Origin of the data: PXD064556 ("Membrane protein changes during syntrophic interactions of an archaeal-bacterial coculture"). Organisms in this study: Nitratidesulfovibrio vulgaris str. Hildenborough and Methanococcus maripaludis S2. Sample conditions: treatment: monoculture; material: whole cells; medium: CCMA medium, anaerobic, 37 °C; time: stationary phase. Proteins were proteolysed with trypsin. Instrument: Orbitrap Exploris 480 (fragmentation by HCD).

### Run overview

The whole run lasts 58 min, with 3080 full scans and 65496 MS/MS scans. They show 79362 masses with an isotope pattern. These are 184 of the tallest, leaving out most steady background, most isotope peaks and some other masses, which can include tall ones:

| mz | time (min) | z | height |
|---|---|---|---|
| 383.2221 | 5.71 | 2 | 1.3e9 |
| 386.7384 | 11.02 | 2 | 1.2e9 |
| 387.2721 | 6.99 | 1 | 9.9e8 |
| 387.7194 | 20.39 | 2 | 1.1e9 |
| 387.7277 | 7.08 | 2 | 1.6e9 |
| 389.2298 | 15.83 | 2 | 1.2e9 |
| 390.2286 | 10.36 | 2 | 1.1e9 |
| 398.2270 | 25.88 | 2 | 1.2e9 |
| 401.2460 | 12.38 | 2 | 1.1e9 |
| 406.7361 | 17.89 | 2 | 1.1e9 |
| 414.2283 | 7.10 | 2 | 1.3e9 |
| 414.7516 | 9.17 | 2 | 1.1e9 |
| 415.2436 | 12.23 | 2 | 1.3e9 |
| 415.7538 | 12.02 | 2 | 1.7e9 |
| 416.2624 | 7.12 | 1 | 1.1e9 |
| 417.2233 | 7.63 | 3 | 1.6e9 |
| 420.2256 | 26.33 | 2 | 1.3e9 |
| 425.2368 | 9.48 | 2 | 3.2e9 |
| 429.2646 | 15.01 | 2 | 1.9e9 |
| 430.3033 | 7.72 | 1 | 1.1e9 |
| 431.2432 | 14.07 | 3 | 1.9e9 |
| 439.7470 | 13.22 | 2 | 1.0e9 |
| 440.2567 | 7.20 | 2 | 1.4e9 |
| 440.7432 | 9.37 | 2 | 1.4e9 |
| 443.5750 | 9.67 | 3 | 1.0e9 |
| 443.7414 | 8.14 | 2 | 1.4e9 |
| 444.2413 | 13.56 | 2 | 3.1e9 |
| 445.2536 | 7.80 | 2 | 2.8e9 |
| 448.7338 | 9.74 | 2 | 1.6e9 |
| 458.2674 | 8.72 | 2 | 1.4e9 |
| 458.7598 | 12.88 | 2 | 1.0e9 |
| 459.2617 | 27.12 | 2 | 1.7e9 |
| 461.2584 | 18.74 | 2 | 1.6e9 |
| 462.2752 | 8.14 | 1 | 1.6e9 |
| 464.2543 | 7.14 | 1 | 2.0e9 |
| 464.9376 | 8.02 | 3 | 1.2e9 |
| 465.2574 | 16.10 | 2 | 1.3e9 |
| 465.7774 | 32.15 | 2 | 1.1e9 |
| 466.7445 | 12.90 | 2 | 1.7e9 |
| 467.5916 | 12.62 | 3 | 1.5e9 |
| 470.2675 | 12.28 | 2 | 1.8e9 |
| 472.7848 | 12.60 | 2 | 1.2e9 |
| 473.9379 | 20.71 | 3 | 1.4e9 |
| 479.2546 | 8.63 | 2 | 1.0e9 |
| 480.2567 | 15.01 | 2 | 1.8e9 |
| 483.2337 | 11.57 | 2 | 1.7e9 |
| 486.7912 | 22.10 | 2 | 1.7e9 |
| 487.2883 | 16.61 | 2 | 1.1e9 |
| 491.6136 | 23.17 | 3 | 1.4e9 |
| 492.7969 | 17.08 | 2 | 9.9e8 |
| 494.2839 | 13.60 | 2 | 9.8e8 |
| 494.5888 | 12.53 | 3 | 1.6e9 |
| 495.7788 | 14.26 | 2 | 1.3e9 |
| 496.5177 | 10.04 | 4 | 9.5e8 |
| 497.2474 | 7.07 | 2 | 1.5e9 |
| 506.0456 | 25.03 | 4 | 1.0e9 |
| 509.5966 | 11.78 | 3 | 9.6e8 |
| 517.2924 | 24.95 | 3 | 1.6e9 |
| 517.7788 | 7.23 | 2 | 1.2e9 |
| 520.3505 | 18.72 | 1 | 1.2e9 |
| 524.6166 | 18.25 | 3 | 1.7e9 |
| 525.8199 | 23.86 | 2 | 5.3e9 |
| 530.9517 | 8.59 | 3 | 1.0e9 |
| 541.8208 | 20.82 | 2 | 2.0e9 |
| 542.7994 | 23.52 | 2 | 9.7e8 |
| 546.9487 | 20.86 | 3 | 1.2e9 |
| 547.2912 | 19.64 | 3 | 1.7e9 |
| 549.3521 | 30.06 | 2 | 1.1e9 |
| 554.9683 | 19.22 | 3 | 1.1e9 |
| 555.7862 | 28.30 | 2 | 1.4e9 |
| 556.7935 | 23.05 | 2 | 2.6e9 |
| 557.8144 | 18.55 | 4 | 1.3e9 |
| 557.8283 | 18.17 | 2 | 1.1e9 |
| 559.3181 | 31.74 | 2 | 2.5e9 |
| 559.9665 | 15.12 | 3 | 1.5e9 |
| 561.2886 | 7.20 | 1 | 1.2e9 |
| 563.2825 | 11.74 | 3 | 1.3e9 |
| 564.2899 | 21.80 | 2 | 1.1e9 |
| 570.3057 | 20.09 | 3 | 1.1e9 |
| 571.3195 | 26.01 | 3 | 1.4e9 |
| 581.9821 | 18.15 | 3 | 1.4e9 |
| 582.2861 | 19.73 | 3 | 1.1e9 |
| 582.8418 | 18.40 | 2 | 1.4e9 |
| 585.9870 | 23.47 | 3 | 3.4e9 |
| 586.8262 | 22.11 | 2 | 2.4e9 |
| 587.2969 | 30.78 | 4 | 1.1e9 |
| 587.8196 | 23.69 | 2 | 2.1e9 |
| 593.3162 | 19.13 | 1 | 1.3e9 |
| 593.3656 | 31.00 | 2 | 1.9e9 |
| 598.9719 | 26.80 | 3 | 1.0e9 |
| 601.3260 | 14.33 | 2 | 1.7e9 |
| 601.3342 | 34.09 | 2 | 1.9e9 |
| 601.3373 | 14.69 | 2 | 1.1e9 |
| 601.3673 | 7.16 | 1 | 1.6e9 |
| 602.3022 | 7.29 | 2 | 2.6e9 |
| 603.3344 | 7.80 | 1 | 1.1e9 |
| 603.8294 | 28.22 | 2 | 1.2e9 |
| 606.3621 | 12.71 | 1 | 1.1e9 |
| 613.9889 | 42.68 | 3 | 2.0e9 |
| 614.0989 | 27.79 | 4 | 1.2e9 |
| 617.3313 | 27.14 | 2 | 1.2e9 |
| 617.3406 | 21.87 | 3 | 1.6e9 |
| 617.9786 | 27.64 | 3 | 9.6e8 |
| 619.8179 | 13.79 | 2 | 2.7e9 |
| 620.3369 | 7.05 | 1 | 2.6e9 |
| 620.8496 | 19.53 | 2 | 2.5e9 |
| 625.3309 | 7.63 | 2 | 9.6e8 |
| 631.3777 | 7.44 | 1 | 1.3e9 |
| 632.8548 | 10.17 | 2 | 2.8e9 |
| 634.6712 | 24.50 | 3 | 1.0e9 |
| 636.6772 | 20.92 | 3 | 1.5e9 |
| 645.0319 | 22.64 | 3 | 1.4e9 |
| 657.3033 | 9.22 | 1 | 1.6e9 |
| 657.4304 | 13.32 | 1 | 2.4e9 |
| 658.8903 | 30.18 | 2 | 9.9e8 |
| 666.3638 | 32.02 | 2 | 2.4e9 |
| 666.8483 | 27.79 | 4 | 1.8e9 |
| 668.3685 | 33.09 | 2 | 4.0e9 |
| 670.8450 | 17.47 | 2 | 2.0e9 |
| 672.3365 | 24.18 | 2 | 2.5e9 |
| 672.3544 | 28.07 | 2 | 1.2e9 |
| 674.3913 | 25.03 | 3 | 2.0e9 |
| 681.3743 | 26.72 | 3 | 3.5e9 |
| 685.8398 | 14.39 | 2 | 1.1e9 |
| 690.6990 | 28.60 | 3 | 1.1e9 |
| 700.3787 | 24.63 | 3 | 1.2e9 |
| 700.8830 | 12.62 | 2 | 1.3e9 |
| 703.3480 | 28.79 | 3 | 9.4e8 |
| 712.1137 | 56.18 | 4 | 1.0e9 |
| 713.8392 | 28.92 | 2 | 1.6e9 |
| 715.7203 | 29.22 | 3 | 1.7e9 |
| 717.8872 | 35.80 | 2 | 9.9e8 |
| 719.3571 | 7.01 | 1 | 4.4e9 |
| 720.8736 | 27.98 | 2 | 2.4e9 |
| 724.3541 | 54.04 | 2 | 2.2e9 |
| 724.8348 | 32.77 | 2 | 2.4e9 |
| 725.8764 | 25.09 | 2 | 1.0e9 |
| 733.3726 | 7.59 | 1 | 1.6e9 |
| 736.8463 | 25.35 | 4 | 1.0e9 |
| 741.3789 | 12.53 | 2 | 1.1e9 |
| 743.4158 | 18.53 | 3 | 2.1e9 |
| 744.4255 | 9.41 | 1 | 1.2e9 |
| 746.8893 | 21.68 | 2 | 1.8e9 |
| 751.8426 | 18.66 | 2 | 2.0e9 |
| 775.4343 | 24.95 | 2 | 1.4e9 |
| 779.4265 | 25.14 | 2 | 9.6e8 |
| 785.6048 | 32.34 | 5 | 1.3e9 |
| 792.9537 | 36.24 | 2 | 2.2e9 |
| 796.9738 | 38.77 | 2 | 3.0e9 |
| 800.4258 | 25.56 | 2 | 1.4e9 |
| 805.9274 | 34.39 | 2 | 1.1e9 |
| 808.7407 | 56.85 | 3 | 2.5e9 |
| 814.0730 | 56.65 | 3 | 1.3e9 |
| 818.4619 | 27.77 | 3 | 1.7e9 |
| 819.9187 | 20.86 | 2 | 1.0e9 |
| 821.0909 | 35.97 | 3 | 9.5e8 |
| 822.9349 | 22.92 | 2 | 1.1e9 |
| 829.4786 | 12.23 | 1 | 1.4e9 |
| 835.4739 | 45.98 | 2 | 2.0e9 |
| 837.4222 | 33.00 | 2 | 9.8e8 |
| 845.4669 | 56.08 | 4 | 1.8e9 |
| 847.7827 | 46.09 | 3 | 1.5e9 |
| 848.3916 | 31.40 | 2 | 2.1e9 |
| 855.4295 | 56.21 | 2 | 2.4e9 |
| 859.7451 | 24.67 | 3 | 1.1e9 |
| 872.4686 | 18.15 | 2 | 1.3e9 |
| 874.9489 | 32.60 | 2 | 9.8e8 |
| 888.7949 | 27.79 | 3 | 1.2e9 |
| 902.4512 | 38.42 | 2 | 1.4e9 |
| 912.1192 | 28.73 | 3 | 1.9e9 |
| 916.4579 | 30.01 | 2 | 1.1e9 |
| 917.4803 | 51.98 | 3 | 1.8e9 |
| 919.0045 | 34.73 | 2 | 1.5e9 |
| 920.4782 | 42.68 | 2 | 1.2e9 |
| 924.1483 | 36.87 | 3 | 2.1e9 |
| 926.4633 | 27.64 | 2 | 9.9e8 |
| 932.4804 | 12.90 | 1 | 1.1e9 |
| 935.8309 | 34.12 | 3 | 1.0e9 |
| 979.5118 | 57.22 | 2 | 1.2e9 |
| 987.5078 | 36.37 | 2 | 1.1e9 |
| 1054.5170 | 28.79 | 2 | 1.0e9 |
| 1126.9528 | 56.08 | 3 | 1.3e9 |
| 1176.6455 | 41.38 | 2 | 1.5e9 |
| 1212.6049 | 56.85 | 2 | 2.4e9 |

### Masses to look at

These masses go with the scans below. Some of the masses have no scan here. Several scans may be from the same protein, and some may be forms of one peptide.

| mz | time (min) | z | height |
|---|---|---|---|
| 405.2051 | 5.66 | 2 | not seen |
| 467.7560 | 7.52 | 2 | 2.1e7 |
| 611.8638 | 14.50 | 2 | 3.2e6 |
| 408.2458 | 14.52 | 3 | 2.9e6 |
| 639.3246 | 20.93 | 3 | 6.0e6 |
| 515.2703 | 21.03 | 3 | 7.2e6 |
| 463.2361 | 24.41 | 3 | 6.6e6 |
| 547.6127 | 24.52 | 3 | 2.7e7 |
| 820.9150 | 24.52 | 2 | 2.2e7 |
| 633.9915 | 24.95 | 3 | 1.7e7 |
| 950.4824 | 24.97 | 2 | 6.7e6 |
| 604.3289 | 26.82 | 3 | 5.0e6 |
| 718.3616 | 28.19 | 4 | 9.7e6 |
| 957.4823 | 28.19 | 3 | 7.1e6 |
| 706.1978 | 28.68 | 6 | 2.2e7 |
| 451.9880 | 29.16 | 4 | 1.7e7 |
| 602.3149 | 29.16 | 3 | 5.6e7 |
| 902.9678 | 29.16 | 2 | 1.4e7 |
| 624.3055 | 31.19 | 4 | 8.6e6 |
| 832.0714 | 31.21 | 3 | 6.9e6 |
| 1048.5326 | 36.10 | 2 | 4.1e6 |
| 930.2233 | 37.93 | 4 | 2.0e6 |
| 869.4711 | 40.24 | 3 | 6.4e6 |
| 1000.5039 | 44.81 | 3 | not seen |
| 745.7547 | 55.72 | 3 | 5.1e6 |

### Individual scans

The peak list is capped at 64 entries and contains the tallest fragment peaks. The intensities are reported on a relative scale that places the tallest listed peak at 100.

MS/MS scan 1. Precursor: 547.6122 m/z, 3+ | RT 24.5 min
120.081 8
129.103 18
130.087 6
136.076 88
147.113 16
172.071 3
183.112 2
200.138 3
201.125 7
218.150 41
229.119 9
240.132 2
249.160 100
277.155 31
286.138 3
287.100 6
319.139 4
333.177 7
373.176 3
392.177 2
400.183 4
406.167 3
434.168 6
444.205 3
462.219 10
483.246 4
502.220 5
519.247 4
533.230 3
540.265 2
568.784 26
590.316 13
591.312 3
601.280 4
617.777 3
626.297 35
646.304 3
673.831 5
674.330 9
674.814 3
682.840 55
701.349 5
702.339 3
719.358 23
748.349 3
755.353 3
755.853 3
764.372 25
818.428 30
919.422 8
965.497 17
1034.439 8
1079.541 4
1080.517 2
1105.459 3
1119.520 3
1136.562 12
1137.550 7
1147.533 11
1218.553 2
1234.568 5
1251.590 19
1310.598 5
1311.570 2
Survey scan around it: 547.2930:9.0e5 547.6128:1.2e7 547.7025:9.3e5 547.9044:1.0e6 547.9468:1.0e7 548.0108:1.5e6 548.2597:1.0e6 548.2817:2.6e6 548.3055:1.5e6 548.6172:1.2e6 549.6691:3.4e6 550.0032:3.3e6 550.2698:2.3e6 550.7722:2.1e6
Fragment assignments:
y1	147.113
y2	218.150
y3	333.177
y4	462.219
y5	590.316
y6	719.358
y7	818.428
y8	965.497
y9	1079.541
y10	1136.562
y10(2+)	568.784
y11	1251.590
y11(2+)	626.297
y12(2+)	682.840
y13(2+)	764.372
b2	277.155
y1-H2O	129.103
y1-NH3	130.087
y2-H2O	200.138
y2-NH3	201.125
y4-H2O	444.205
y6-H2O	701.349
y6-NH3	702.339
y11-NH3	1234.568
y12-H2O(2+)	673.831
y12-NH3(2+)	674.330
y13-NH3(2+)	755.853
a2	249.160
int. GN	172.071
int. LD	229.119
int. LDG	286.138
int. DGN	287.100
int. GNF	319.139
int. LDGN	400.183
int. DGNF	434.168
imm(F)	120.081
imm(Y)	136.076
Rank 1: IYLDGNFVEKEDAK 99%

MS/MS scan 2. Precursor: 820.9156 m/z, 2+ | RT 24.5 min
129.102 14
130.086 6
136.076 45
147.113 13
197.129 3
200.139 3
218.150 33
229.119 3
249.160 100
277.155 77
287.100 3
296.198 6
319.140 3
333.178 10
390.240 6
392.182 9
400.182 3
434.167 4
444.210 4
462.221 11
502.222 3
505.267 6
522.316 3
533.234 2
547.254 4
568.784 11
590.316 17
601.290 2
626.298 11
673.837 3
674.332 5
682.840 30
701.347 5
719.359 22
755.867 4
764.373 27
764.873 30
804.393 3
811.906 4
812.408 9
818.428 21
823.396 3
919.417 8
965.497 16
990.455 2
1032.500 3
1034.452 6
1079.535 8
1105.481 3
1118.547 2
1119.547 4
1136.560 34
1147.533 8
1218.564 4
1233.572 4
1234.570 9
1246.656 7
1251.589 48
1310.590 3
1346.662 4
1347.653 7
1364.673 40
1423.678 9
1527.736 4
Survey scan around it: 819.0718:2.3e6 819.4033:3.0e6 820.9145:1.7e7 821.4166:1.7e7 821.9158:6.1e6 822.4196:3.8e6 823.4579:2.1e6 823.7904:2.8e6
Same neutral mass as scan 1, at another charge and at about the same time. The peaks in common include scan 1's y8, y9, y10, y10(2+), y11, y11(2+), y12(2+) and y13(2+).
Fragment assignments:
y1	147.113
y2	218.150
y3	333.178
y4	462.221
y5	590.316
y6	719.359
y7	818.428
y8	965.497
y9	1079.535
y10	1136.560
y10(2+)	568.784
y11	1251.589
y11(2+)	626.298
y12	1364.673
y12(2+)	682.840
y13	1527.736
y13(2+)	764.373
b2	277.155
b3	390.240
b4	505.267
b7	823.396
b12	1423.678
y1-H2O	129.102
y1-NH3	130.086
y2-H2O	200.139
y4-H2O	444.210
y6-H2O	701.347
y10-H2O	1118.547
y11-H2O	1233.572
y11-NH3	1234.570
y12-H2O	1346.662
y12-NH3	1347.653
y12-H2O(2+)	673.837
y12-NH3(2+)	674.332
a2	249.160
precursor-H2O(2+)	811.906
precursor-NH3(2+)	812.408
int. LD	229.119
int. DGN	287.100
int. GNF	319.140
int. YLD	392.182
int. LDGN	400.182
int. DGNF	434.167
imm(Y)	136.076
y13(2+) M+1	764.873
Rank 1: IYLDGNFVEKEDAK 99%

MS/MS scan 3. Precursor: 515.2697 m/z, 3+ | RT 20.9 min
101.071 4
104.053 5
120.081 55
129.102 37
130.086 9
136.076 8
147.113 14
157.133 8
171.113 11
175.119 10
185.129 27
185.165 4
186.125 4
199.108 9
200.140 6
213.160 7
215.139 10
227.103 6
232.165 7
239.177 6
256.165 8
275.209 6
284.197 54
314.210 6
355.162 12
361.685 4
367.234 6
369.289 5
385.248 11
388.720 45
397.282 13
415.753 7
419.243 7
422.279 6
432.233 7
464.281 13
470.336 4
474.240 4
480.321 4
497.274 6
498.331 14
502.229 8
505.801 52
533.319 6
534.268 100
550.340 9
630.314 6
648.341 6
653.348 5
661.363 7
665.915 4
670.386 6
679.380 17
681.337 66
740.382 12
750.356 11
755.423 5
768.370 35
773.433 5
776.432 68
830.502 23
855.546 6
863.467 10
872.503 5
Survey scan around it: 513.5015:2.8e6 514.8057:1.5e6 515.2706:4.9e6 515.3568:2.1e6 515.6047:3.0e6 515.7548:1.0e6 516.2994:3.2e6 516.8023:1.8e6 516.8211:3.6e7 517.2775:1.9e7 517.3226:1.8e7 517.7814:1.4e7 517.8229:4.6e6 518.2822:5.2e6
Fragment assignments:
y1	147.113
y2	275.209
y3	422.279
y4	550.340
y5	679.380
y6	776.432
y6(2+)	388.720
y7	863.467
y7(2+)	432.233
b3	419.243
b4	534.268
b5	681.337
b6	768.370
y1-H2O	129.102
y1-NH3	130.086
y5-H2O	661.363
b6-H2O	750.356
int. PE-CO	199.108
int. PE	227.103
int. PEQ	355.162
int. PEQF	502.229
imm(Q)	101.071
imm(F)	120.081
imm(Y)	136.076
Rank 1: RYVDFSPEQFKK 99%

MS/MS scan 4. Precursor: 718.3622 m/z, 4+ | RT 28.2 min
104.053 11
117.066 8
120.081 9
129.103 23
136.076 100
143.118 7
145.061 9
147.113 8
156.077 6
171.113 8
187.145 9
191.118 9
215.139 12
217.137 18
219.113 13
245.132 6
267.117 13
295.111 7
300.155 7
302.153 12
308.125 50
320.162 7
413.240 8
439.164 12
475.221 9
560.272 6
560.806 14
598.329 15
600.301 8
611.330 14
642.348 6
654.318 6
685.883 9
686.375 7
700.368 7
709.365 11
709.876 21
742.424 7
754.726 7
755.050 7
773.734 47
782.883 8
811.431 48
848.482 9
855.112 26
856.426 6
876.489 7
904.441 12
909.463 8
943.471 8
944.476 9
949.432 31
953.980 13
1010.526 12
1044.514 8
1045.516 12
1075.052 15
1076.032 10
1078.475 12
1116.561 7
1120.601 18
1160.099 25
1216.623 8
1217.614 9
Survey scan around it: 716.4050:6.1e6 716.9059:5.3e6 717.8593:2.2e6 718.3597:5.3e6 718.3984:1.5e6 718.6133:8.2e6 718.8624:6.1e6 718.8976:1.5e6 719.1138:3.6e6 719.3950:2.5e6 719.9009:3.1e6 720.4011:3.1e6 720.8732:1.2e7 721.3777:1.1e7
Fragment assignments:
y1	147.113
y4	560.272
y7	949.432
y7(2+)	475.221
y8	1078.475
y10(2+)	654.318
y12(2+)	782.883
y14(2+)	904.441
y15(2+)	953.980
y16(2+)	1010.526
y17(2+)	1075.052
y18(3+)	754.726
y19(2+)	1160.099
y19(3+)	773.734
y20(2+)	1216.623
y20(3+)	811.431
y21(3+)	855.112
y22(3+)	909.463
b2	145.061
b3	308.125
b4	439.164
b16(3+)	598.329
y1-H2O	129.103
b13-NH3(2+)	709.365
a2	117.066
int. IG-CO	143.118
int. IG	171.113
int. MI-CO	217.137
int. MI	245.132
int. YM-CO	267.117
int. YM	295.111
int. GIE	300.155
int. MIG	302.153
int. IGIE	413.240
imm(M)	104.053
imm(Y)	136.076
Rank 1: SGYMIGIELVKDKETKEPYEYSYK 99%

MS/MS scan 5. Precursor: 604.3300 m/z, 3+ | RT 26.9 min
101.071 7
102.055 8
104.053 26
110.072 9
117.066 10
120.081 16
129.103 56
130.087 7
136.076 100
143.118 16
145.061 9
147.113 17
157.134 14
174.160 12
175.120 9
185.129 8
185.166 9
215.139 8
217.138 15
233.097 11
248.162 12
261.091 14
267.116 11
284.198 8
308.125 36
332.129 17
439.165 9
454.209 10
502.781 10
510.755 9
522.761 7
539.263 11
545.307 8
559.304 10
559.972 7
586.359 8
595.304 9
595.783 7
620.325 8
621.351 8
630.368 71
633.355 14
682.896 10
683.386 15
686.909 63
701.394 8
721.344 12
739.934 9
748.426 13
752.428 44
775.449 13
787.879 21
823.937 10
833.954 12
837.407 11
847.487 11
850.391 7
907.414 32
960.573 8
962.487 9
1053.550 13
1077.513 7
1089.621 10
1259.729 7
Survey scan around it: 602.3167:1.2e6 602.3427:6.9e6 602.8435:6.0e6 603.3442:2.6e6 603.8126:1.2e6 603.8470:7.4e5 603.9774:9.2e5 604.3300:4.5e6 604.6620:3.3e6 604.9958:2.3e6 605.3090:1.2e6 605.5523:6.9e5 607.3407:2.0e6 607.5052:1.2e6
Relative to scan 4, this peptide measures about 1059.45 Da lighter. Shared peaks include scan 4's b2, b3, b4 and y1. Moved by the same mass, divided by the ion's charge: that scan's y19(2+) to 630.368 (y11(2+) here), y20(2+) to 686.909 (y12(2+) here).
Fragment assignments:
y1	147.113
y2	248.162
y5	620.325
y6	748.426
y7	847.487
y8	960.573
y9	1089.621
y9(2+)	545.307
y11	1259.729
y11(2+)	630.368
y12(2+)	686.909
y13(2+)	752.428
y14(2+)	833.954
b2	145.061
b3	308.125
b4	439.165
y1-H2O	129.103
y1-NH3	130.087
y11-H2O(2+)	621.351
b15-H2O(2+)	823.937
a2	117.066
int. IGI	284.198
imm(E)	102.055
imm(M)	104.053
imm(Y)	136.076
Rank 1: SGYMIGIELVKDKETK 99%

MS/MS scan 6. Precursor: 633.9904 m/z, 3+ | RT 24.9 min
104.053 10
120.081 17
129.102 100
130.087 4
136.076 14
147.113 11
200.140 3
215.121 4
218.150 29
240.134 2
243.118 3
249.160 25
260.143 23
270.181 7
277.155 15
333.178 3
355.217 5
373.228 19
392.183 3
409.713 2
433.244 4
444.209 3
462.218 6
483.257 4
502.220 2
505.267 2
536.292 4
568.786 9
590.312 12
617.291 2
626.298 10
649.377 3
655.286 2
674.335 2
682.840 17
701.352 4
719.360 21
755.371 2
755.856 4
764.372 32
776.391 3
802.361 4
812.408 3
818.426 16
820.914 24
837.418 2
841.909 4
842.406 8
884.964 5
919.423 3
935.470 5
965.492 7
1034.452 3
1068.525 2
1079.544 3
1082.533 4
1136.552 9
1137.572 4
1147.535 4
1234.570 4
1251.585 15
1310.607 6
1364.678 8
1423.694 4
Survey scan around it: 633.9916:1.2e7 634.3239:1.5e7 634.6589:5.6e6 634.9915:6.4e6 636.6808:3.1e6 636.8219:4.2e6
Relative to scan 2, the neutral mass is about 259.13 Da heavier. Recurring here: that scan's y9, y10, y10(2+), y11, y11(2+), y12, y12(2+) and y13(2+). Shifted by that mass: that scan's b2 to 536.292 (b4 here), b3 to 649.377 (b5 here), b7 to 1082.533 (b9 here).
Fragment assignments:
y1	147.113
y2	218.150
y3	333.178
y4	462.218
y5	590.312
y6	719.360
y7	818.426
y7(2+)	409.713
y8	965.492
y8(2+)	483.257
y9	1079.544
y10	1136.552
y10(2+)	568.786
y11	1251.585
y11(2+)	626.298
y12	1364.678
y12(2+)	682.840
y13(2+)	764.372
y14(2+)	820.914
y15(2+)	884.964
b2	260.143
b3	373.228
b4	536.292
b5	649.377
b8	935.470
b9	1082.533
b14(2+)	841.909
y1-H2O	129.102
y1-NH3	130.087
y2-H2O	200.140
y4-H2O	444.209
y6-H2O	701.352
y11-NH3	1234.570
y11-H2O(2+)	617.291
y12-NH3(2+)	674.335
y13-H2O(2+)	755.371
y13-NH3(2+)	755.856
y14-NH3(2+)	812.408
b2-NH3	243.118
b3-H2O	355.217
int. IY-CO	249.160
int. IY	277.155
int. YLD	392.183
int. IYLD	505.267
imm(M)	104.053
imm(F)	120.081
imm(Y)	136.076
b14(2+) M+1	842.406
Rank 1: MKIYLDGNFVEKEDAK 99%

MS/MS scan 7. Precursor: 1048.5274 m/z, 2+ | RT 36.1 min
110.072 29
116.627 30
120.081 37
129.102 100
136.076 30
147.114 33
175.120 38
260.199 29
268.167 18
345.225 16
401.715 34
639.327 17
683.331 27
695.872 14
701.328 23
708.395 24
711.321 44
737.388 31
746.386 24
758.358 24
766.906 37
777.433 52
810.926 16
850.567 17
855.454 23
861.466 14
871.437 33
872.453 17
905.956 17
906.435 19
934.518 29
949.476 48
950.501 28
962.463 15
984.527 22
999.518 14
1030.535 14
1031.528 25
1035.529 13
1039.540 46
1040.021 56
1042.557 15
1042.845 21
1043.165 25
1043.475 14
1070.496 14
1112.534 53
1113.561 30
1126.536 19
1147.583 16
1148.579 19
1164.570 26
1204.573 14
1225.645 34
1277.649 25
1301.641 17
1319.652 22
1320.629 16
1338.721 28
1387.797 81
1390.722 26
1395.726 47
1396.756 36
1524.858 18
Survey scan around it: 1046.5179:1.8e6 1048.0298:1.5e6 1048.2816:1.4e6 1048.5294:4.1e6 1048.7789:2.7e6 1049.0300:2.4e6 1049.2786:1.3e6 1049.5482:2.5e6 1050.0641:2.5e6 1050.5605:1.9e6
Fragment assignments:
y1	175.120
y3	345.225
y7	777.433
y9	949.476
y10	1112.534
y11	1225.645
y12	1338.721
y13	1395.726
y14(2+)	766.906
y16(2+)	905.956
b6	701.328
b7	758.358
b8	871.437
b9	984.527
b10	1147.583
b12	1319.652
b3-H2O	268.167
b6-H2O	683.331
b12-H2O	1301.641
precursor-H2O(2+)	1039.540
precursor-NH3(2+)	1040.021
imm(H)	110.072
imm(F)	120.081
imm(Y)	136.076
b10 M+1	1148.579
Rank 1: VSVYDHGLLYGDGVFEGIR 99%

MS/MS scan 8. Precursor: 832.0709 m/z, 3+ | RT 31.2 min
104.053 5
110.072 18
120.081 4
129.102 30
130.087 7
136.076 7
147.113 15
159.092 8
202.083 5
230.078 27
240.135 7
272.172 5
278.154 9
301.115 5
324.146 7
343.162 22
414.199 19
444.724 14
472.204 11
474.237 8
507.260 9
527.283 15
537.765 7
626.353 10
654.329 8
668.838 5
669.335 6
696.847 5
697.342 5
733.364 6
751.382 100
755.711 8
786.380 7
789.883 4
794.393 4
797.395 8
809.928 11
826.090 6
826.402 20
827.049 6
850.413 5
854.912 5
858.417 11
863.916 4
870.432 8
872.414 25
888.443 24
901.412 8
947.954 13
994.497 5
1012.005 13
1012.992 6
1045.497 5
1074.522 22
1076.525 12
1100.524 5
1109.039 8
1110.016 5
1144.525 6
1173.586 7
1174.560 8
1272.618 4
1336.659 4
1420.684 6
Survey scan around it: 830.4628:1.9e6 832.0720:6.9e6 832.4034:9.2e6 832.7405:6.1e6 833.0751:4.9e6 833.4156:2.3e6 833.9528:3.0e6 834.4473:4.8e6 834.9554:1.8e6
Fragment assignments:
y1	147.113
y2	278.154
y4	507.260
y5	654.329
y6	751.382
y7	888.443
y7(2+)	444.724
y8	1074.522
y8(2+)	537.765
y9	1173.586
y10	1336.659
y10(2+)	668.838
y12(2+)	797.395
y13(2+)	854.912
y14(2+)	947.954
y15(2+)	1012.005
y16(2+)	1076.525
y17(3+)	755.711
b2	230.078
b3	343.162
b4	472.204
b6	786.380
b7	901.412
b11	1420.684
b13(2+)	872.414
b17(2+)	1109.039
b18(2+)	1174.560
y1-H2O	129.102
y1-NH3	130.087
y7-H2O	870.432
b17-NH3(2+)	1100.524
a2	202.083
precursor-NH3(3+)	826.402
int. WH	324.146
int. PFTQ	474.237
imm(M)	104.053
imm(H)	110.072
imm(F)	120.081
imm(Y)	136.076
imm(W)	159.092
y10(2+) M+1	669.335
Rank 1: NDLEKWDKEYVWHPFTQMK 99%

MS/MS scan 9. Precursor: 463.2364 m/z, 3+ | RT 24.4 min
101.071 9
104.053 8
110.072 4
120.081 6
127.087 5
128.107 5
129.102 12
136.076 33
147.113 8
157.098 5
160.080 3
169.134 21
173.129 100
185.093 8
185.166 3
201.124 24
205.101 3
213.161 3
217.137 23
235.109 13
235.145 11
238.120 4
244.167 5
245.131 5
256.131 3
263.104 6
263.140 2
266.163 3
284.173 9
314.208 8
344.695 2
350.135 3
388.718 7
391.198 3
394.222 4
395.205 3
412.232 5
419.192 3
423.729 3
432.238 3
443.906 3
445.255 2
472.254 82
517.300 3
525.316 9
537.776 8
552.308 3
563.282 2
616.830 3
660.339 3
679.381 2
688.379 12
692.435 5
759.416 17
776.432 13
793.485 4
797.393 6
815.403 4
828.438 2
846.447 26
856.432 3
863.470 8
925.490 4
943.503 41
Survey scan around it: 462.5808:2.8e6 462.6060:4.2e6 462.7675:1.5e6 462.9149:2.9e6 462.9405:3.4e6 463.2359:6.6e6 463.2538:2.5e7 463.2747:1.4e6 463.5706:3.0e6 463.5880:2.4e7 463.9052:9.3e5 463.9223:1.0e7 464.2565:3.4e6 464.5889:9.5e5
Against scan 3, the neutral mass is about 156.10 Da lighter. The peaks in common include scan 3's y1, y5, y6, y6(2+), y7 and y7(2+). Moved by the same mass: scan 3's b3 to 263.140 (b2 here).
Fragment assignments:
y1	147.113
y5	679.381
y6	776.432
y6(2+)	388.718
y7	863.470
y7(2+)	432.238
y9(2+)	563.282
b2	263.140
y1-H2O	129.102
y6-NH3	759.416
y7-NH3	846.447
y7-NH3(2+)	423.729
b2-H2O	245.131
a2	235.145
int. DFS	350.135
imm(Q)	101.071
imm(F)	120.081
imm(Y)	136.076
Rank 1: YVDFSPEQFKK 99%
Looks chimeric with: TVLMPSAYIQHK (3+, m/z 463.25): b2 201.124, y2 284.173, b3 314.208, y3 412.232, y4 525.316, y5 688.379, y8 943.503

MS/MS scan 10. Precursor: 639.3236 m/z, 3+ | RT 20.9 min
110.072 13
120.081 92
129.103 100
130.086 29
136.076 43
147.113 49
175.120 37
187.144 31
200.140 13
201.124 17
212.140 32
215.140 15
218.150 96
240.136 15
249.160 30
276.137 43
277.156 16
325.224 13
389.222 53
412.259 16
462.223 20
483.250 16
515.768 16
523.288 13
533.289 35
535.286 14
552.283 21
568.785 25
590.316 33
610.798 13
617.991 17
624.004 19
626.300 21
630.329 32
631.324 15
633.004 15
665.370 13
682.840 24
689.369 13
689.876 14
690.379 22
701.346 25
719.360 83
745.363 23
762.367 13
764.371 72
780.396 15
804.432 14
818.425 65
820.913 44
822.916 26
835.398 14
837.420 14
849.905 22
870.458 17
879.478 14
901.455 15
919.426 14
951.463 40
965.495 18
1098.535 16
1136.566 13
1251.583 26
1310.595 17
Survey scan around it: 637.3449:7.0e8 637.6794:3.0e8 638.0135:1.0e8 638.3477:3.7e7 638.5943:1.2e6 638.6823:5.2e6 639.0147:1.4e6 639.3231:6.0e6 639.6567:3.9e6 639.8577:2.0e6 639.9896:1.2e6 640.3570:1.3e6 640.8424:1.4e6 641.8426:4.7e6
Against scan 6, the neutral mass is about 16.00 Da heavier. Recurring here: scan 6's y8(2+), y10, y10(2+), y11, y11(2+), y12(2+), y13(2+) and y14(2+). Shifted by that mass: that scan's b2 to 276.137, b3 to 389.222, b4 to 552.283, b5 to 665.370, b8 to 951.463.
Fragment assignments:
y1	147.113
y2	218.150
y4	462.223
y5	590.316
y6	719.360
y7	818.425
y8	965.495
y8(2+)	483.250
y10	1136.566
y10(2+)	568.785
y11	1251.583
y11(2+)	626.300
y12(2+)	682.840
y13(2+)	764.371
y14(2+)	820.913
b2	276.137
b3	389.222
b4	552.283
b5	665.370
b6	780.396
b7	837.420
b8	951.463
b9	1098.535
b14(2+)	849.905
y1-H2O	129.103
y1-NH3	130.086
y2-H2O	200.140
y2-NH3	201.124
y6-H2O	701.346
b2-CH4SO	212.140
b3-CH4SO	325.224
precursor-CH4SO(3+)	617.991
int. IY-CO	249.160
int. IY	277.156
imm(F)	120.081
imm(Y)	136.076
Rank 1: M(+15.99)KIYLDGNFVEKEDAK 99%

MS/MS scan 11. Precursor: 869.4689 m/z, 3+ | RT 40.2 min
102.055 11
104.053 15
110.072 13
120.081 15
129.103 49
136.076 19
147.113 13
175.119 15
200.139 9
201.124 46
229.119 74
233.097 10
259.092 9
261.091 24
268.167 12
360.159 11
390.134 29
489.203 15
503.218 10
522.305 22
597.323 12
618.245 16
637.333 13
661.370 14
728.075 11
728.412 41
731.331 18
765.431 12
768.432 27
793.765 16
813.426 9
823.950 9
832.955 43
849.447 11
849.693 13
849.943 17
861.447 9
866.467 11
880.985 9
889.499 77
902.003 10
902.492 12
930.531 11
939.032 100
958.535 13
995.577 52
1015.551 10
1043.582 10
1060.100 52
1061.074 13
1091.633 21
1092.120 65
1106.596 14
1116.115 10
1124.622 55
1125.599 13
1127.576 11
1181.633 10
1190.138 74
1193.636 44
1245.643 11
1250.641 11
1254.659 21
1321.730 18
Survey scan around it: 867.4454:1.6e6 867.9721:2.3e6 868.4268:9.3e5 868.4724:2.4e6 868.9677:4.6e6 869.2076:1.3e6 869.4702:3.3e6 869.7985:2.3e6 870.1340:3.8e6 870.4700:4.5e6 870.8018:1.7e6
Fragment assignments:
y1	175.119
y4	522.305
y5	637.333
y6	765.431
b2	229.119
b3	360.159
b4	489.203
b5	618.245
b6	731.331
y14-NH3(2+)	823.950
y21-NH3(2+)	1245.643
a2	201.124
int. EME	390.134
int. MEEI	503.218
imm(E)	102.055
imm(M)	104.053
imm(Y)	136.076
Rank 1: VEMEEIVIETLKANELKDAYIR 90%

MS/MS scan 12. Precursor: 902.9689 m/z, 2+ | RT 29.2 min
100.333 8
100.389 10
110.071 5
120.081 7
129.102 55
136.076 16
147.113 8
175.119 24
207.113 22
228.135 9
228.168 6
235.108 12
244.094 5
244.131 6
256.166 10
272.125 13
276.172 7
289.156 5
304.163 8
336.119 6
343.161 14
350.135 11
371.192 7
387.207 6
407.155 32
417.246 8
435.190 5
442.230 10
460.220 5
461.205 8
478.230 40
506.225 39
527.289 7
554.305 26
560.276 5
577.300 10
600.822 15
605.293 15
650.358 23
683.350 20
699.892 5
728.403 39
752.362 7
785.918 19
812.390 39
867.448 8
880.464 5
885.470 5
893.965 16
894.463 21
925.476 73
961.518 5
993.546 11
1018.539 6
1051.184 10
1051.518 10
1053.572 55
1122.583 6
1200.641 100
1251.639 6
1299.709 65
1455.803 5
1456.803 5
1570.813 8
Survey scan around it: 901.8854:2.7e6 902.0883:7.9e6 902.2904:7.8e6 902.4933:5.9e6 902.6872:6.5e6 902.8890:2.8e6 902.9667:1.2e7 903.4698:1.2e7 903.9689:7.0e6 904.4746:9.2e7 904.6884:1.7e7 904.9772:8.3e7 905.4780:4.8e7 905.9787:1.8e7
Fragment assignments:
y1	175.119
y2	304.163
y3	417.246
y4	554.305
y5	683.350
y6	812.390
y7	925.476
y8	1053.572
y8(2+)	527.289
y9	1200.641
y9(2+)	600.822
y10	1299.709
y10(2+)	650.358
y11(2+)	699.892
y12	1455.803
y12(2+)	728.403
y13	1570.813
y13(2+)	785.918
y14(2+)	867.448
b2	235.108
b3	350.135
b4	407.155
b5	506.225
b6	605.293
b7	752.362
b8	880.464
b9	993.546
b10	1122.583
b11	1251.639
a2	207.113
a5	478.230
a6	577.300
precursor-H2O(2+)	893.965
int. GVV	256.166
int. DGV	272.125
int. FK	276.172
int. YDG	336.119
int. DGVV	371.192
int. YDGV	435.190
imm(H)	110.071
imm(F)	120.081
imm(Y)	136.076
precursor-H2O(2+) M+1	894.463
y12 M+1	1456.803
Rank 1: AYDGVVFKLEEHIER 99%

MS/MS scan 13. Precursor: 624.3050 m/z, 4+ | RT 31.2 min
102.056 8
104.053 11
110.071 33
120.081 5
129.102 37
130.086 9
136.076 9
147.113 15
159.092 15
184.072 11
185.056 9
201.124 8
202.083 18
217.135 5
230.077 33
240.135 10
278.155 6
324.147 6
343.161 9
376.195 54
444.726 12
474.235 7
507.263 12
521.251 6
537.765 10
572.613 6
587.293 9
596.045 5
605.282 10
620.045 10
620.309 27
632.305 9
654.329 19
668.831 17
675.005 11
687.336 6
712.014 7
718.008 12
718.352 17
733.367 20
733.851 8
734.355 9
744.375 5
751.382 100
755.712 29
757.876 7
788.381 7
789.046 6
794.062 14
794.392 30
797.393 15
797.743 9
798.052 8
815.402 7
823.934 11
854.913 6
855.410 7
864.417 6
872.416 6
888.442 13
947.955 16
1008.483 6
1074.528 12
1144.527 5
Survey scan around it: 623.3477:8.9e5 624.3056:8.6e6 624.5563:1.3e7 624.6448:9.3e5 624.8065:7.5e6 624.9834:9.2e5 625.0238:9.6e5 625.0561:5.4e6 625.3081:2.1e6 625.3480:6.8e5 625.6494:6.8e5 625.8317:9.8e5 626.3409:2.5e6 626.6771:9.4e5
Same neutral mass as scan 8, in a different charge state and at about the same time. Shared peaks include that scan's y7(2+), y8, y8(2+), y10(2+), y12(2+), y13(2+), y14(2+) and y17(3+).
Fragment assignments:
y1	147.113
y2	278.155
y4	507.263
y5	654.329
y6	751.382
y6(2+)	376.195
y7	888.442
y7(2+)	444.726
y8	1074.528
y8(2+)	537.765
y9(2+)	587.293
y10(2+)	668.831
y12(2+)	797.393
y13(2+)	854.913
y14(2+)	947.955
y14(3+)	632.305
y15(3+)	675.005
y16(3+)	718.008
y17(3+)	755.712
y18(3+)	794.062
b2	230.077
b3	343.161
b11(3+)	474.235
b13(2+)	872.416
y1-H2O	129.102
y1-NH3	130.086
y6-H2O	733.367
y6-NH3	734.355
a2	202.083
precursor-NH3(4+)	620.045
int. WH	324.147
imm(E)	102.056
imm(M)	104.053
imm(H)	110.071
imm(F)	120.081
imm(Y)	136.076
imm(W)	159.092
y18(3+) M+1	794.392
y13(2+) M+1	855.410
Rank 1: NDLEKWDKEYVWHPFTQMK 99%

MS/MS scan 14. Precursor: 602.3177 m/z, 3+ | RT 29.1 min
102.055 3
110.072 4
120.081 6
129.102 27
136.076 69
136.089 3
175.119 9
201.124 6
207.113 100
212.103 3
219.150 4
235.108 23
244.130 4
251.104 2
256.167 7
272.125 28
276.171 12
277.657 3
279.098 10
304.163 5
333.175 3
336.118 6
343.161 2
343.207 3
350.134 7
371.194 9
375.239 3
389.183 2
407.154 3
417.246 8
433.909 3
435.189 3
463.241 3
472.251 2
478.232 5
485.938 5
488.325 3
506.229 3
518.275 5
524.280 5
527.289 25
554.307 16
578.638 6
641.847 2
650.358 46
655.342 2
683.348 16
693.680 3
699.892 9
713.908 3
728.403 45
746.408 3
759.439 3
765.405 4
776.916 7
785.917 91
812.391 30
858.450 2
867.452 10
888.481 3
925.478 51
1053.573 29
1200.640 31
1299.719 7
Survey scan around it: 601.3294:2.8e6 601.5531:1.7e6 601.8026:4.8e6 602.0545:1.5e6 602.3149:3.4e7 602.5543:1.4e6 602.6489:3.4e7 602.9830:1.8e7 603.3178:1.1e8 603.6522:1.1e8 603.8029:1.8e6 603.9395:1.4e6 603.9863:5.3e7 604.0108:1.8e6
Same neutral mass as scan 12, at another charge and at about the same time. Recurring here: that scan's y8(2+), y9, y10, y10(2+), y11(2+), y12(2+), y13(2+) and y14(2+).
Fragment assignments:
y1	175.119
y2	304.163
y3	417.246
y4	554.307
y4(2+)	277.657
y5	683.348
y6	812.391
y7	925.478
y7(2+)	463.241
y8	1053.573
y8(2+)	527.289
y9	1200.640
y10	1299.719
y10(2+)	650.358
y11(2+)	699.892
y12(2+)	728.403
y12(3+)	485.938
y13(2+)	785.917
y13(3+)	524.280
y14(2+)	867.452
y14(3+)	578.638
b2	235.108
b3	350.134
b4	407.154
b5	506.229
y5-H2O(2+)	333.175
y10-NH3(2+)	641.847
y13-H2O(2+)	776.916
y14-H2O(2+)	858.450
a2	207.113
a5	478.232
int. YD-CO	251.104
int. GVV	256.167
int. DGV	272.125
int. FK	276.171
int. YD	279.098
int. YDG	336.118
int. DGVV	371.194
int. VFK	375.239
int. YDGV	435.189
int. VFKL	488.325
imm(E)	102.055
imm(H)	110.072
imm(F)	120.081
imm(Y)	136.076
Rank 1: AYDGVVFKLEEHIER 99%

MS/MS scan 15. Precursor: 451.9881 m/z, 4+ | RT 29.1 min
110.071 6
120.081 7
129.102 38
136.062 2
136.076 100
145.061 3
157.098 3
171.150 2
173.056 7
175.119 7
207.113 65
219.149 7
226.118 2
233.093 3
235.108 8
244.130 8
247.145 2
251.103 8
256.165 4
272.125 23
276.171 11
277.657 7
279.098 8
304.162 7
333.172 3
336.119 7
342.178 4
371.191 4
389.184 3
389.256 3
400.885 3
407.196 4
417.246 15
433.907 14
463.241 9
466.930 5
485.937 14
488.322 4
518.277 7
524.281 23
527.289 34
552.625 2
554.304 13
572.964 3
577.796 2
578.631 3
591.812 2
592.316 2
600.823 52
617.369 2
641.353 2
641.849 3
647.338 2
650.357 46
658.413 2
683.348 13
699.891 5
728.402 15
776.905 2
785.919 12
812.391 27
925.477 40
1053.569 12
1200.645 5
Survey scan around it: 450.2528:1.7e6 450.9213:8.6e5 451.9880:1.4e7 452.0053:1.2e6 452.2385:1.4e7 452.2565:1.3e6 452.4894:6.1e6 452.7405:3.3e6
Same neutral mass as scan 12, in a different charge state and at about the same time. Shared peaks include that scan's y8, y8(2+), y9, y9(2+), y10(2+), y11(2+), y12(2+) and y13(2+).
Fragment assignments:
y1	175.119
y2	304.162
y3	417.246
y4	554.304
y4(2+)	277.657
y5	683.348
y5(2+)	342.178
y6	812.391
y7	925.477
y7(2+)	463.241
y8	1053.569
y8(2+)	527.289
y9	1200.645
y9(2+)	600.823
y9(3+)	400.885
y10(2+)	650.357
y10(3+)	433.907
y11(2+)	699.891
y11(3+)	466.930
y12(2+)	728.402
y12(3+)	485.937
y13(2+)	785.919
y13(3+)	524.281
y14(3+)	578.631
b2	235.108
y5-H2O(2+)	333.172
y9-H2O(2+)	591.812
y10-H2O(2+)	641.353
y10-NH3(2+)	641.849
y13-H2O(2+)	776.905
a2	207.113
int. GV-CO	129.102
int. DG-CO	145.061
int. GV	157.098
int. DG	173.056
int. VF-CO	219.149
int. VF	247.145
int. YD-CO	251.103
int. GVV	256.165
int. DGV	272.125
int. FK	276.171
int. YD	279.098
int. YDG	336.119
int. DGVV	371.191
int. FKL	389.256
int. VFKL	488.322
imm(H)	110.071
imm(F)	120.081
imm(Y)	136.076
y9-H2O(2+) M+1	592.316
Rank 1: AYDGVVFKLEEHIER 99%

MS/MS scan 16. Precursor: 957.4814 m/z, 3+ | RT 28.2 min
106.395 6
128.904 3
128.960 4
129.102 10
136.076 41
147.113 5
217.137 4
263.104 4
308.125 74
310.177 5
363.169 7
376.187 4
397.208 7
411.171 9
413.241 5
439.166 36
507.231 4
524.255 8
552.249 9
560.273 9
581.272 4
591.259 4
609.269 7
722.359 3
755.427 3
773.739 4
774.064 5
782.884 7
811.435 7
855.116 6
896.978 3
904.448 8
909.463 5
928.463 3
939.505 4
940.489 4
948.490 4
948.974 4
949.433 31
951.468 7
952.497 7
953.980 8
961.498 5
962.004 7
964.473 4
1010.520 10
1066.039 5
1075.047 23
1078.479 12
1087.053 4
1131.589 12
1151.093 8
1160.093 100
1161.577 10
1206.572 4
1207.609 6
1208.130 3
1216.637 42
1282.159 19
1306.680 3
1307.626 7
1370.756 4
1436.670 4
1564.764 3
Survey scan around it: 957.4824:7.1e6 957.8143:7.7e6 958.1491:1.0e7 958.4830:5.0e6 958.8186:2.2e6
The same neutral mass as scan 4, in a different charge state and at about the same time. Shared peaks include that scan's y12(2+), y14(2+), y15(2+), y16(2+), y17(2+), y19(2+), y20(2+) and y22(3+).
Fragment assignments:
y1	147.113
y2	310.177
y3	397.208
y4	560.273
y7	949.433
y8	1078.479
y9	1206.572
y10	1307.626
y11	1436.670
y12	1564.764
y12(2+)	782.884
y14(2+)	904.448
y15(2+)	953.980
y16(2+)	1010.520
y17(2+)	1075.047
y18(2+)	1131.589
y19(2+)	1160.093
y20(2+)	1216.637
y21(2+)	1282.159
y22(3+)	909.463
y23(3+)	928.463
b3	308.125
b4	439.166
b5	552.249
b6	609.269
b7	722.359
b9	964.473
b12	1306.680
b16(2+)	896.978
b17(2+)	961.498
y1-H2O	129.102
y17-H2O(2+)	1066.039
y19-H2O(2+)	1151.093
y20-NH3(2+)	1208.130
b6-H2O	591.259
b17-H2O(2+)	952.497
a4	411.171
a5	524.255
precursor-H2O(3+)	951.468
int. IGIE	413.241
imm(Y)	136.076
b17(2+) M+1	962.004
Rank 1: SGYMIGIELVKDKETKEPYEYSYK 99%

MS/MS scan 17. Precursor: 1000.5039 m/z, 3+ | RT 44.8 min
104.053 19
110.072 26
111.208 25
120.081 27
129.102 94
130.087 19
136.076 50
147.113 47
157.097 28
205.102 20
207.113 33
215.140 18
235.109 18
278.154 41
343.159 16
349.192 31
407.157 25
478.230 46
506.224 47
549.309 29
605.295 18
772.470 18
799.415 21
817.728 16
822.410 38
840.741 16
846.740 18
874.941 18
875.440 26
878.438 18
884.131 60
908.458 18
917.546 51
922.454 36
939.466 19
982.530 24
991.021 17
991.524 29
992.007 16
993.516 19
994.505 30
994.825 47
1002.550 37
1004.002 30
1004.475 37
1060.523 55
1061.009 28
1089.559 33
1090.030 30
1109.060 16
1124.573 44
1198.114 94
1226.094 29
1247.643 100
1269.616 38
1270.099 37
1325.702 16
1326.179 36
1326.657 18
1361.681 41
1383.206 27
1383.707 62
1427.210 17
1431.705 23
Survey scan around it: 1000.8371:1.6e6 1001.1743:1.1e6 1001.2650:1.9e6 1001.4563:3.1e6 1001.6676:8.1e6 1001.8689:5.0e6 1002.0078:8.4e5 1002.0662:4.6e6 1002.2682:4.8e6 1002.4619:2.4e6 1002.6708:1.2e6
Fragment assignments:
y1	147.113
y2	278.154
y3	349.192
y5	549.309
y8	822.410
y15(2+)	874.941
y16(2+)	939.466
y17(2+)	1004.002
y18(2+)	1060.523
y19(2+)	1124.573
y20(2+)	1198.114
y21(2+)	1247.643
y23(2+)	1325.702
y23(3+)	884.131
y24(2+)	1383.206
b2	235.109
b4	407.157
b5	506.224
b6	605.295
b18(2+)	1089.559
b21(2+)	1226.094
b22(2+)	1269.616
b23(2+)	1326.179
b24(2+)	1361.681
b25(2+)	1427.210
y1-H2O	129.102
y1-NH3	130.087
a2	207.113
a5	478.230
precursor-H2O(3+)	994.505
precursor-NH3(3+)	994.825
int. GV	157.097
imm(M)	104.053
imm(H)	110.072
imm(F)	120.081
imm(Y)	136.076
y15(2+) M+1	875.440
y24(2+) M+1	1383.707
Rank 1: AYDGVVFKLEEHIERLYDSADSIAMK 50%; else AYDGVVFKLEEHIERLYDSADSLAMK 50%
The sequence fits with Ile and with Leu.

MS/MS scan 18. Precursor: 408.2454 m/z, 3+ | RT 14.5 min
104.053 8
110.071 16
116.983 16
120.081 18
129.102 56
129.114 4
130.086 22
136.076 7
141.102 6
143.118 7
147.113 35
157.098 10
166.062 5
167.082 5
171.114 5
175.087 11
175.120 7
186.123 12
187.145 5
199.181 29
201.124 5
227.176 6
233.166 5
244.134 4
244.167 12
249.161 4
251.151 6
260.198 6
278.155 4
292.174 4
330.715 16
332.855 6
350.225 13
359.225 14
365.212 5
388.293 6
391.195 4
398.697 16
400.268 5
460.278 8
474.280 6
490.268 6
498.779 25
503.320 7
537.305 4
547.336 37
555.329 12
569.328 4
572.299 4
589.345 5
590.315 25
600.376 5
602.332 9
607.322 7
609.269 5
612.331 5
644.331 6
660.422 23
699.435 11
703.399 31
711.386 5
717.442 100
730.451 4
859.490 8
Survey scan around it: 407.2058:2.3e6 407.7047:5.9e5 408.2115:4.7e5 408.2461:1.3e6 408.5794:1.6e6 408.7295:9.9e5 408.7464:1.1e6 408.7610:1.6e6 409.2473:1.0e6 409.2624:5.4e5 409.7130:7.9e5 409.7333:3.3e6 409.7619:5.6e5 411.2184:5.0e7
Fragment assignments:
y1	147.113
y2	260.198
y3	388.293
y4	503.320
y6	730.451
y7	859.490
y8(2+)	498.779
y8(3+)	332.855
b2	227.176
b5	607.322
y1-H2O	129.102
y1-NH3	130.086
y8-NH3(2+)	490.268
a2	199.181
imm(H)	110.071
Rank 1: LLHENLDKLK 99%
Looks chimeric with: VGLFRPK (2+, m/z 408.76): b2 157.098, y2 244.167, y3 400.268, y4 547.336, y5 660.422, y6 717.442

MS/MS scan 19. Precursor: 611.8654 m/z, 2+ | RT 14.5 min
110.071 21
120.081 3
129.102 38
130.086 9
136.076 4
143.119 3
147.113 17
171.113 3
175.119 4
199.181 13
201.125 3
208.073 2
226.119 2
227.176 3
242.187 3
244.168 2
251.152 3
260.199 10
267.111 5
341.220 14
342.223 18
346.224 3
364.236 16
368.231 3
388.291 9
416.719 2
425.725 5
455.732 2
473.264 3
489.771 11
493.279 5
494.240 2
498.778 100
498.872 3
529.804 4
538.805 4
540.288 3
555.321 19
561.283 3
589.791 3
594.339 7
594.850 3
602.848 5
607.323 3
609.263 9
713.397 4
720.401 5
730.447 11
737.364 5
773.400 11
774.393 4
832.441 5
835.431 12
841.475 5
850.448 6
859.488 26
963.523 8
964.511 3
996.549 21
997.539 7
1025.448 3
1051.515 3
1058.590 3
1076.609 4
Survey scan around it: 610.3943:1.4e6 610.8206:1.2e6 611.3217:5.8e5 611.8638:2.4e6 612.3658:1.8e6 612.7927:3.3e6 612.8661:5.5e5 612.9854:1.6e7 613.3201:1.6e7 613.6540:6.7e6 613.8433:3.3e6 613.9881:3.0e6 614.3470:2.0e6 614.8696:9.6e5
Same neutral mass as scan 18, in a different charge state and at about the same time. The peaks in common include that scan's b2, b5, y1, y2, y3, y6, y7 and y8(2+).
Fragment assignments:
y1	147.113
y2	260.199
y3	388.291
y6	730.447
y7	859.488
y8	996.549
y8(2+)	498.778
y9(2+)	555.321
b2	227.176
b3	364.236
b4	493.279
b5	607.323
b6	720.401
b7	835.431
b8	963.523
b9	1076.609
b9(2+)	538.805
y1-H2O	129.102
y1-NH3	130.086
y2-H2O	242.187
y7-H2O	841.475
y8-H2O(2+)	489.771
b3-H2O	346.224
b8-H2O(2+)	473.264
b9-H2O	1058.590
b9-H2O(2+)	529.804
a2	199.181
precursor-H2O(2+)	602.848
int. LH	251.152
int. HE	267.111
int. LHEN	494.240
imm(H)	110.071
Rank 1: LLHENLDKLK 99%

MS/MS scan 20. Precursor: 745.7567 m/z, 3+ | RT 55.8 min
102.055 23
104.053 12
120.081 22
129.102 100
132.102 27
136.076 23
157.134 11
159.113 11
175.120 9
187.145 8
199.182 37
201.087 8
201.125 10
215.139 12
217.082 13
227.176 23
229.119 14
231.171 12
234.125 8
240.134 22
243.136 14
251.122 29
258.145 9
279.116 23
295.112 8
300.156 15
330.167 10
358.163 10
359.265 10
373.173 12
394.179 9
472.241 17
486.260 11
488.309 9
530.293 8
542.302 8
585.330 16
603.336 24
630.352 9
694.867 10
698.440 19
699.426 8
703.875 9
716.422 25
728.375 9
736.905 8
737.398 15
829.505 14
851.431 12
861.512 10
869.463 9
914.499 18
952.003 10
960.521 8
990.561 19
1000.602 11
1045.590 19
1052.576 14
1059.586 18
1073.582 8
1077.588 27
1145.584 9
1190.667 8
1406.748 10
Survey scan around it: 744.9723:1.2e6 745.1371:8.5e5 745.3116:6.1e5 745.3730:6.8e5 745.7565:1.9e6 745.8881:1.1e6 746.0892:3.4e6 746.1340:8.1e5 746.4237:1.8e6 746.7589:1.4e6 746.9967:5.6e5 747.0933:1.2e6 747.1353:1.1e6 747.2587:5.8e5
Fragment assignments:
y1	132.102
y2	231.171
y3	359.265
y4	488.309
y5	603.336
y6	716.422
y7	829.505
y9	1045.590
b2	227.176
b6	698.440
b7	861.512
b8	990.561
b9	1077.588
b10	1190.667
b12	1406.748
b12(2+)	703.875
b18(2+)	1052.576
y5-H2O	585.330
b9-H2O	1059.586
b9-H2O(2+)	530.293
b11-H2O(2+)	630.352
b12-H2O(2+)	694.867
a2	199.182
int. LT-CO	187.145
int. SI	201.125
int. LT	215.139
int. ES	217.082
int. LD	229.119
int. EK-H2O	240.134
int. EL	243.136
int. EK	258.145
int. ESI	330.167
int. LDE	358.163
int. DEK	373.173
int. DEKV	472.241
int. LDEK	486.260
imm(E)	102.055
imm(Y)	136.076
Rank 1: LLTEKIYESISELLDEKVL 99%

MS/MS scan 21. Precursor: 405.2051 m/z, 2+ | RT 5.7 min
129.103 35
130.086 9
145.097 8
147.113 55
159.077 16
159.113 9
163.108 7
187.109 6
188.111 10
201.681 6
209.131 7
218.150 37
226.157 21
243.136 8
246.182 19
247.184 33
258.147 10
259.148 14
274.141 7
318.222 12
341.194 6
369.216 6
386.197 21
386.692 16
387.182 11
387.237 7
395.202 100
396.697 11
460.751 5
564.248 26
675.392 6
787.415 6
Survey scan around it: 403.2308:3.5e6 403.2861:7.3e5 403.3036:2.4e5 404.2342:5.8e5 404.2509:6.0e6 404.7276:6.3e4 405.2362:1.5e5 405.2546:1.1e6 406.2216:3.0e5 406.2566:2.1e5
Fragment assignments: none made
Rank 1: no confident match

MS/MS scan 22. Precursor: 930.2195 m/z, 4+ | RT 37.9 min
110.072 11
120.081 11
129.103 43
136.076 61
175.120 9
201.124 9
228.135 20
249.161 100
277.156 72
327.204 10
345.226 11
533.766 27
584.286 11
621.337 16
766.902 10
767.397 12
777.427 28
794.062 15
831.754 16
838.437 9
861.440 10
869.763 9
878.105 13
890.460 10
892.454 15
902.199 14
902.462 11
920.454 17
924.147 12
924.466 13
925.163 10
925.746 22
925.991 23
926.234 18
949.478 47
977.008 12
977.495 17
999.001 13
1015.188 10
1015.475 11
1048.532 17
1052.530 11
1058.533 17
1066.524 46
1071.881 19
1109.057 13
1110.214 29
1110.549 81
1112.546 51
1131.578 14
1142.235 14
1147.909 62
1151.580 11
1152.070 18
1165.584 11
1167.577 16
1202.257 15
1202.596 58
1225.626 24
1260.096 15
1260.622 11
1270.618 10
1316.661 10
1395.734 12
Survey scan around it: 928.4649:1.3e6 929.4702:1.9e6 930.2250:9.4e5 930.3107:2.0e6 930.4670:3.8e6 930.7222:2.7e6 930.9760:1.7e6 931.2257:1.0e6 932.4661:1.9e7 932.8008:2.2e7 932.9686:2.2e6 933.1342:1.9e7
Compared with scan 7, this peptide measures about 1621.81 Da heavier. The peaks in common include that scan's y1, y3, y7, y9, y10, y11, y13 and y14(2+).
Fragment assignments:
y1	175.120
y3	345.226
y5	621.337
y7	777.427
y8	892.454
y9	949.478
y10	1112.546
y11	1225.626
y13	1395.734
y14(2+)	766.902
y18(2+)	999.001
y19(2+)	1048.532
y29(3+)	1071.881
y30(3+)	1110.214
y31(3+)	1147.909
y32(3+)	1202.257
b2	277.156
b15(2+)	861.440
b21(3+)	794.062
b22(3+)	831.754
a2	249.161
imm(H)	110.072
imm(F)	120.081
imm(Y)	136.076
y14(2+) M+1	767.397
y30(3+) M+1	1110.549
y32(3+) M+1	1202.596
Rank 1: IYLDGNFVEKEDAKVSVYDHGLLYGDGVFEGIR 99%

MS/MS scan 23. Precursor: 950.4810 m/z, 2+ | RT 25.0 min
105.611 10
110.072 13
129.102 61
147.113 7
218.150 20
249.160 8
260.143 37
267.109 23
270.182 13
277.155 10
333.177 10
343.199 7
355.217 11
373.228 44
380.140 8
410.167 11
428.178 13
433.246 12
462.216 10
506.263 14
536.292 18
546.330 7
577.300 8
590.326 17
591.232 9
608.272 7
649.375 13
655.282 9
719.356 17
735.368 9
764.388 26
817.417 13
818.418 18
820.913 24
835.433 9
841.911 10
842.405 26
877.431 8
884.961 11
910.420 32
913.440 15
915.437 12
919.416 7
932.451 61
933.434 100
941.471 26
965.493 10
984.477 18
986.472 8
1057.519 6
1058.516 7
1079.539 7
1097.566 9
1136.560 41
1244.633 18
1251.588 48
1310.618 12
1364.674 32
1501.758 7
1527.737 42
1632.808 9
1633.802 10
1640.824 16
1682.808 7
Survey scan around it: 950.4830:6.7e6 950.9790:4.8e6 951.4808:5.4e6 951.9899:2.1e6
The same neutral mass as scan 6, in a different charge state and at about the same time. The peaks in common include scan 6's y7, y8, y9, y10, y11, y12, y14(2+) and y15(2+).
Fragment assignments:
y1	147.113
y2	218.150
y3	333.177
y4	462.216
y6	719.356
y7	818.418
y8	965.493
y9	1079.539
y10	1136.560
y11	1251.588
y12	1364.674
y13	1527.737
y14	1640.824
y14(2+)	820.913
y15(2+)	884.961
b2	260.143
b3	373.228
b4	536.292
b5	649.375
b14	1682.808
b14(2+)	841.911
b15(2+)	877.431
y1-H2O	129.102
b3-H2O	355.217
precursor-H2O(2+)	941.471
int. IY-CO	249.160
int. IY	277.155
Rank 1: MKIYLDGNFVEKEDAK 99%

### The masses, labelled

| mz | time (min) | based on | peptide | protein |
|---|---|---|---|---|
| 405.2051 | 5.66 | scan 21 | unknown | - |
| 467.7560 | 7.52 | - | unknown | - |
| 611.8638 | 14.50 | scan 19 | LLHENLDKLK | bioA |
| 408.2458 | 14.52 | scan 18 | LLHENLDKLK | bioA |
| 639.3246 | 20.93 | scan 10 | M(+15.99)KIYLDGNFVEKEDAK | ilvE |
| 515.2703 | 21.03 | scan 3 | RYVDFSPEQFKK | bioA |
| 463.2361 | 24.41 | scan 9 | YVDFSPEQFKK | bioA |
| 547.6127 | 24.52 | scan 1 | IYLDGNFVEKEDAK | ilvE |
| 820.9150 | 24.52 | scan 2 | IYLDGNFVEKEDAK | ilvE |
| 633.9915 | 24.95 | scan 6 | MKIYLDGNFVEKEDAK | ilvE |
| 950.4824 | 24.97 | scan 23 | MKIYLDGNFVEKEDAK | ilvE |
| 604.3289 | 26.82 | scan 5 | SGYMIGIELVKDKETK | bioA |
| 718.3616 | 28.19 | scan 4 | SGYMIGIELVKDKETKEPYEYSYK | bioA |
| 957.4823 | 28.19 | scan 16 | SGYMIGIELVKDKETKEPYEYSYK | bioA |
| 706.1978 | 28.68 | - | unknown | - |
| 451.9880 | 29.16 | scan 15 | AYDGVVFKLEEHIER | ilvE |
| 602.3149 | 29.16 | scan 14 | AYDGVVFKLEEHIER | ilvE |
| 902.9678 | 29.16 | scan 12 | AYDGVVFKLEEHIER | ilvE |
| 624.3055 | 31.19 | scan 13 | NDLEKWDKEYVWHPFTQMK | bioA |
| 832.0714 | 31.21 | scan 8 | NDLEKWDKEYVWHPFTQMK | bioA |
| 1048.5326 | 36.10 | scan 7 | VSVYDHGLLYGDGVFEGIR | ilvE |
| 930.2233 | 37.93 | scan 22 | IYLDGNFVEKEDAKVSVYDHGLLYGDGVFEGIR | ilvE |
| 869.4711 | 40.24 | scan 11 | VEMEEIVIETLKANELKDAYIR | a variant or close relative of ilvE |
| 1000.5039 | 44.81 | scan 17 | AYDGVVFKLEEHIERLYDSADSIAMK (I or L uncertain) | ilvE |
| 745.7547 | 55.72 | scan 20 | LLTEKIYESISELLDEKVL | bioA |

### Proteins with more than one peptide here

- Scans 1, 2, 6, 7, 10, 11, 12, 14, 15, 17, 22 and 23: 7 peptides of Branched-chain-amino-acid aminotransferase (ilvE, Q6M0Y6) or of its close relatives.
- Scans 3, 4, 5, 8, 9, 13, 16, 18, 19 and 20: 7 peptides of Adenosylmethionine-8-amino-7-oxononanoate aminotransferase (bioA, Q6LYX0). These scans cover residues 9-27, 102-113, 368-377, 388-411 and 449-467 of its 467 residues.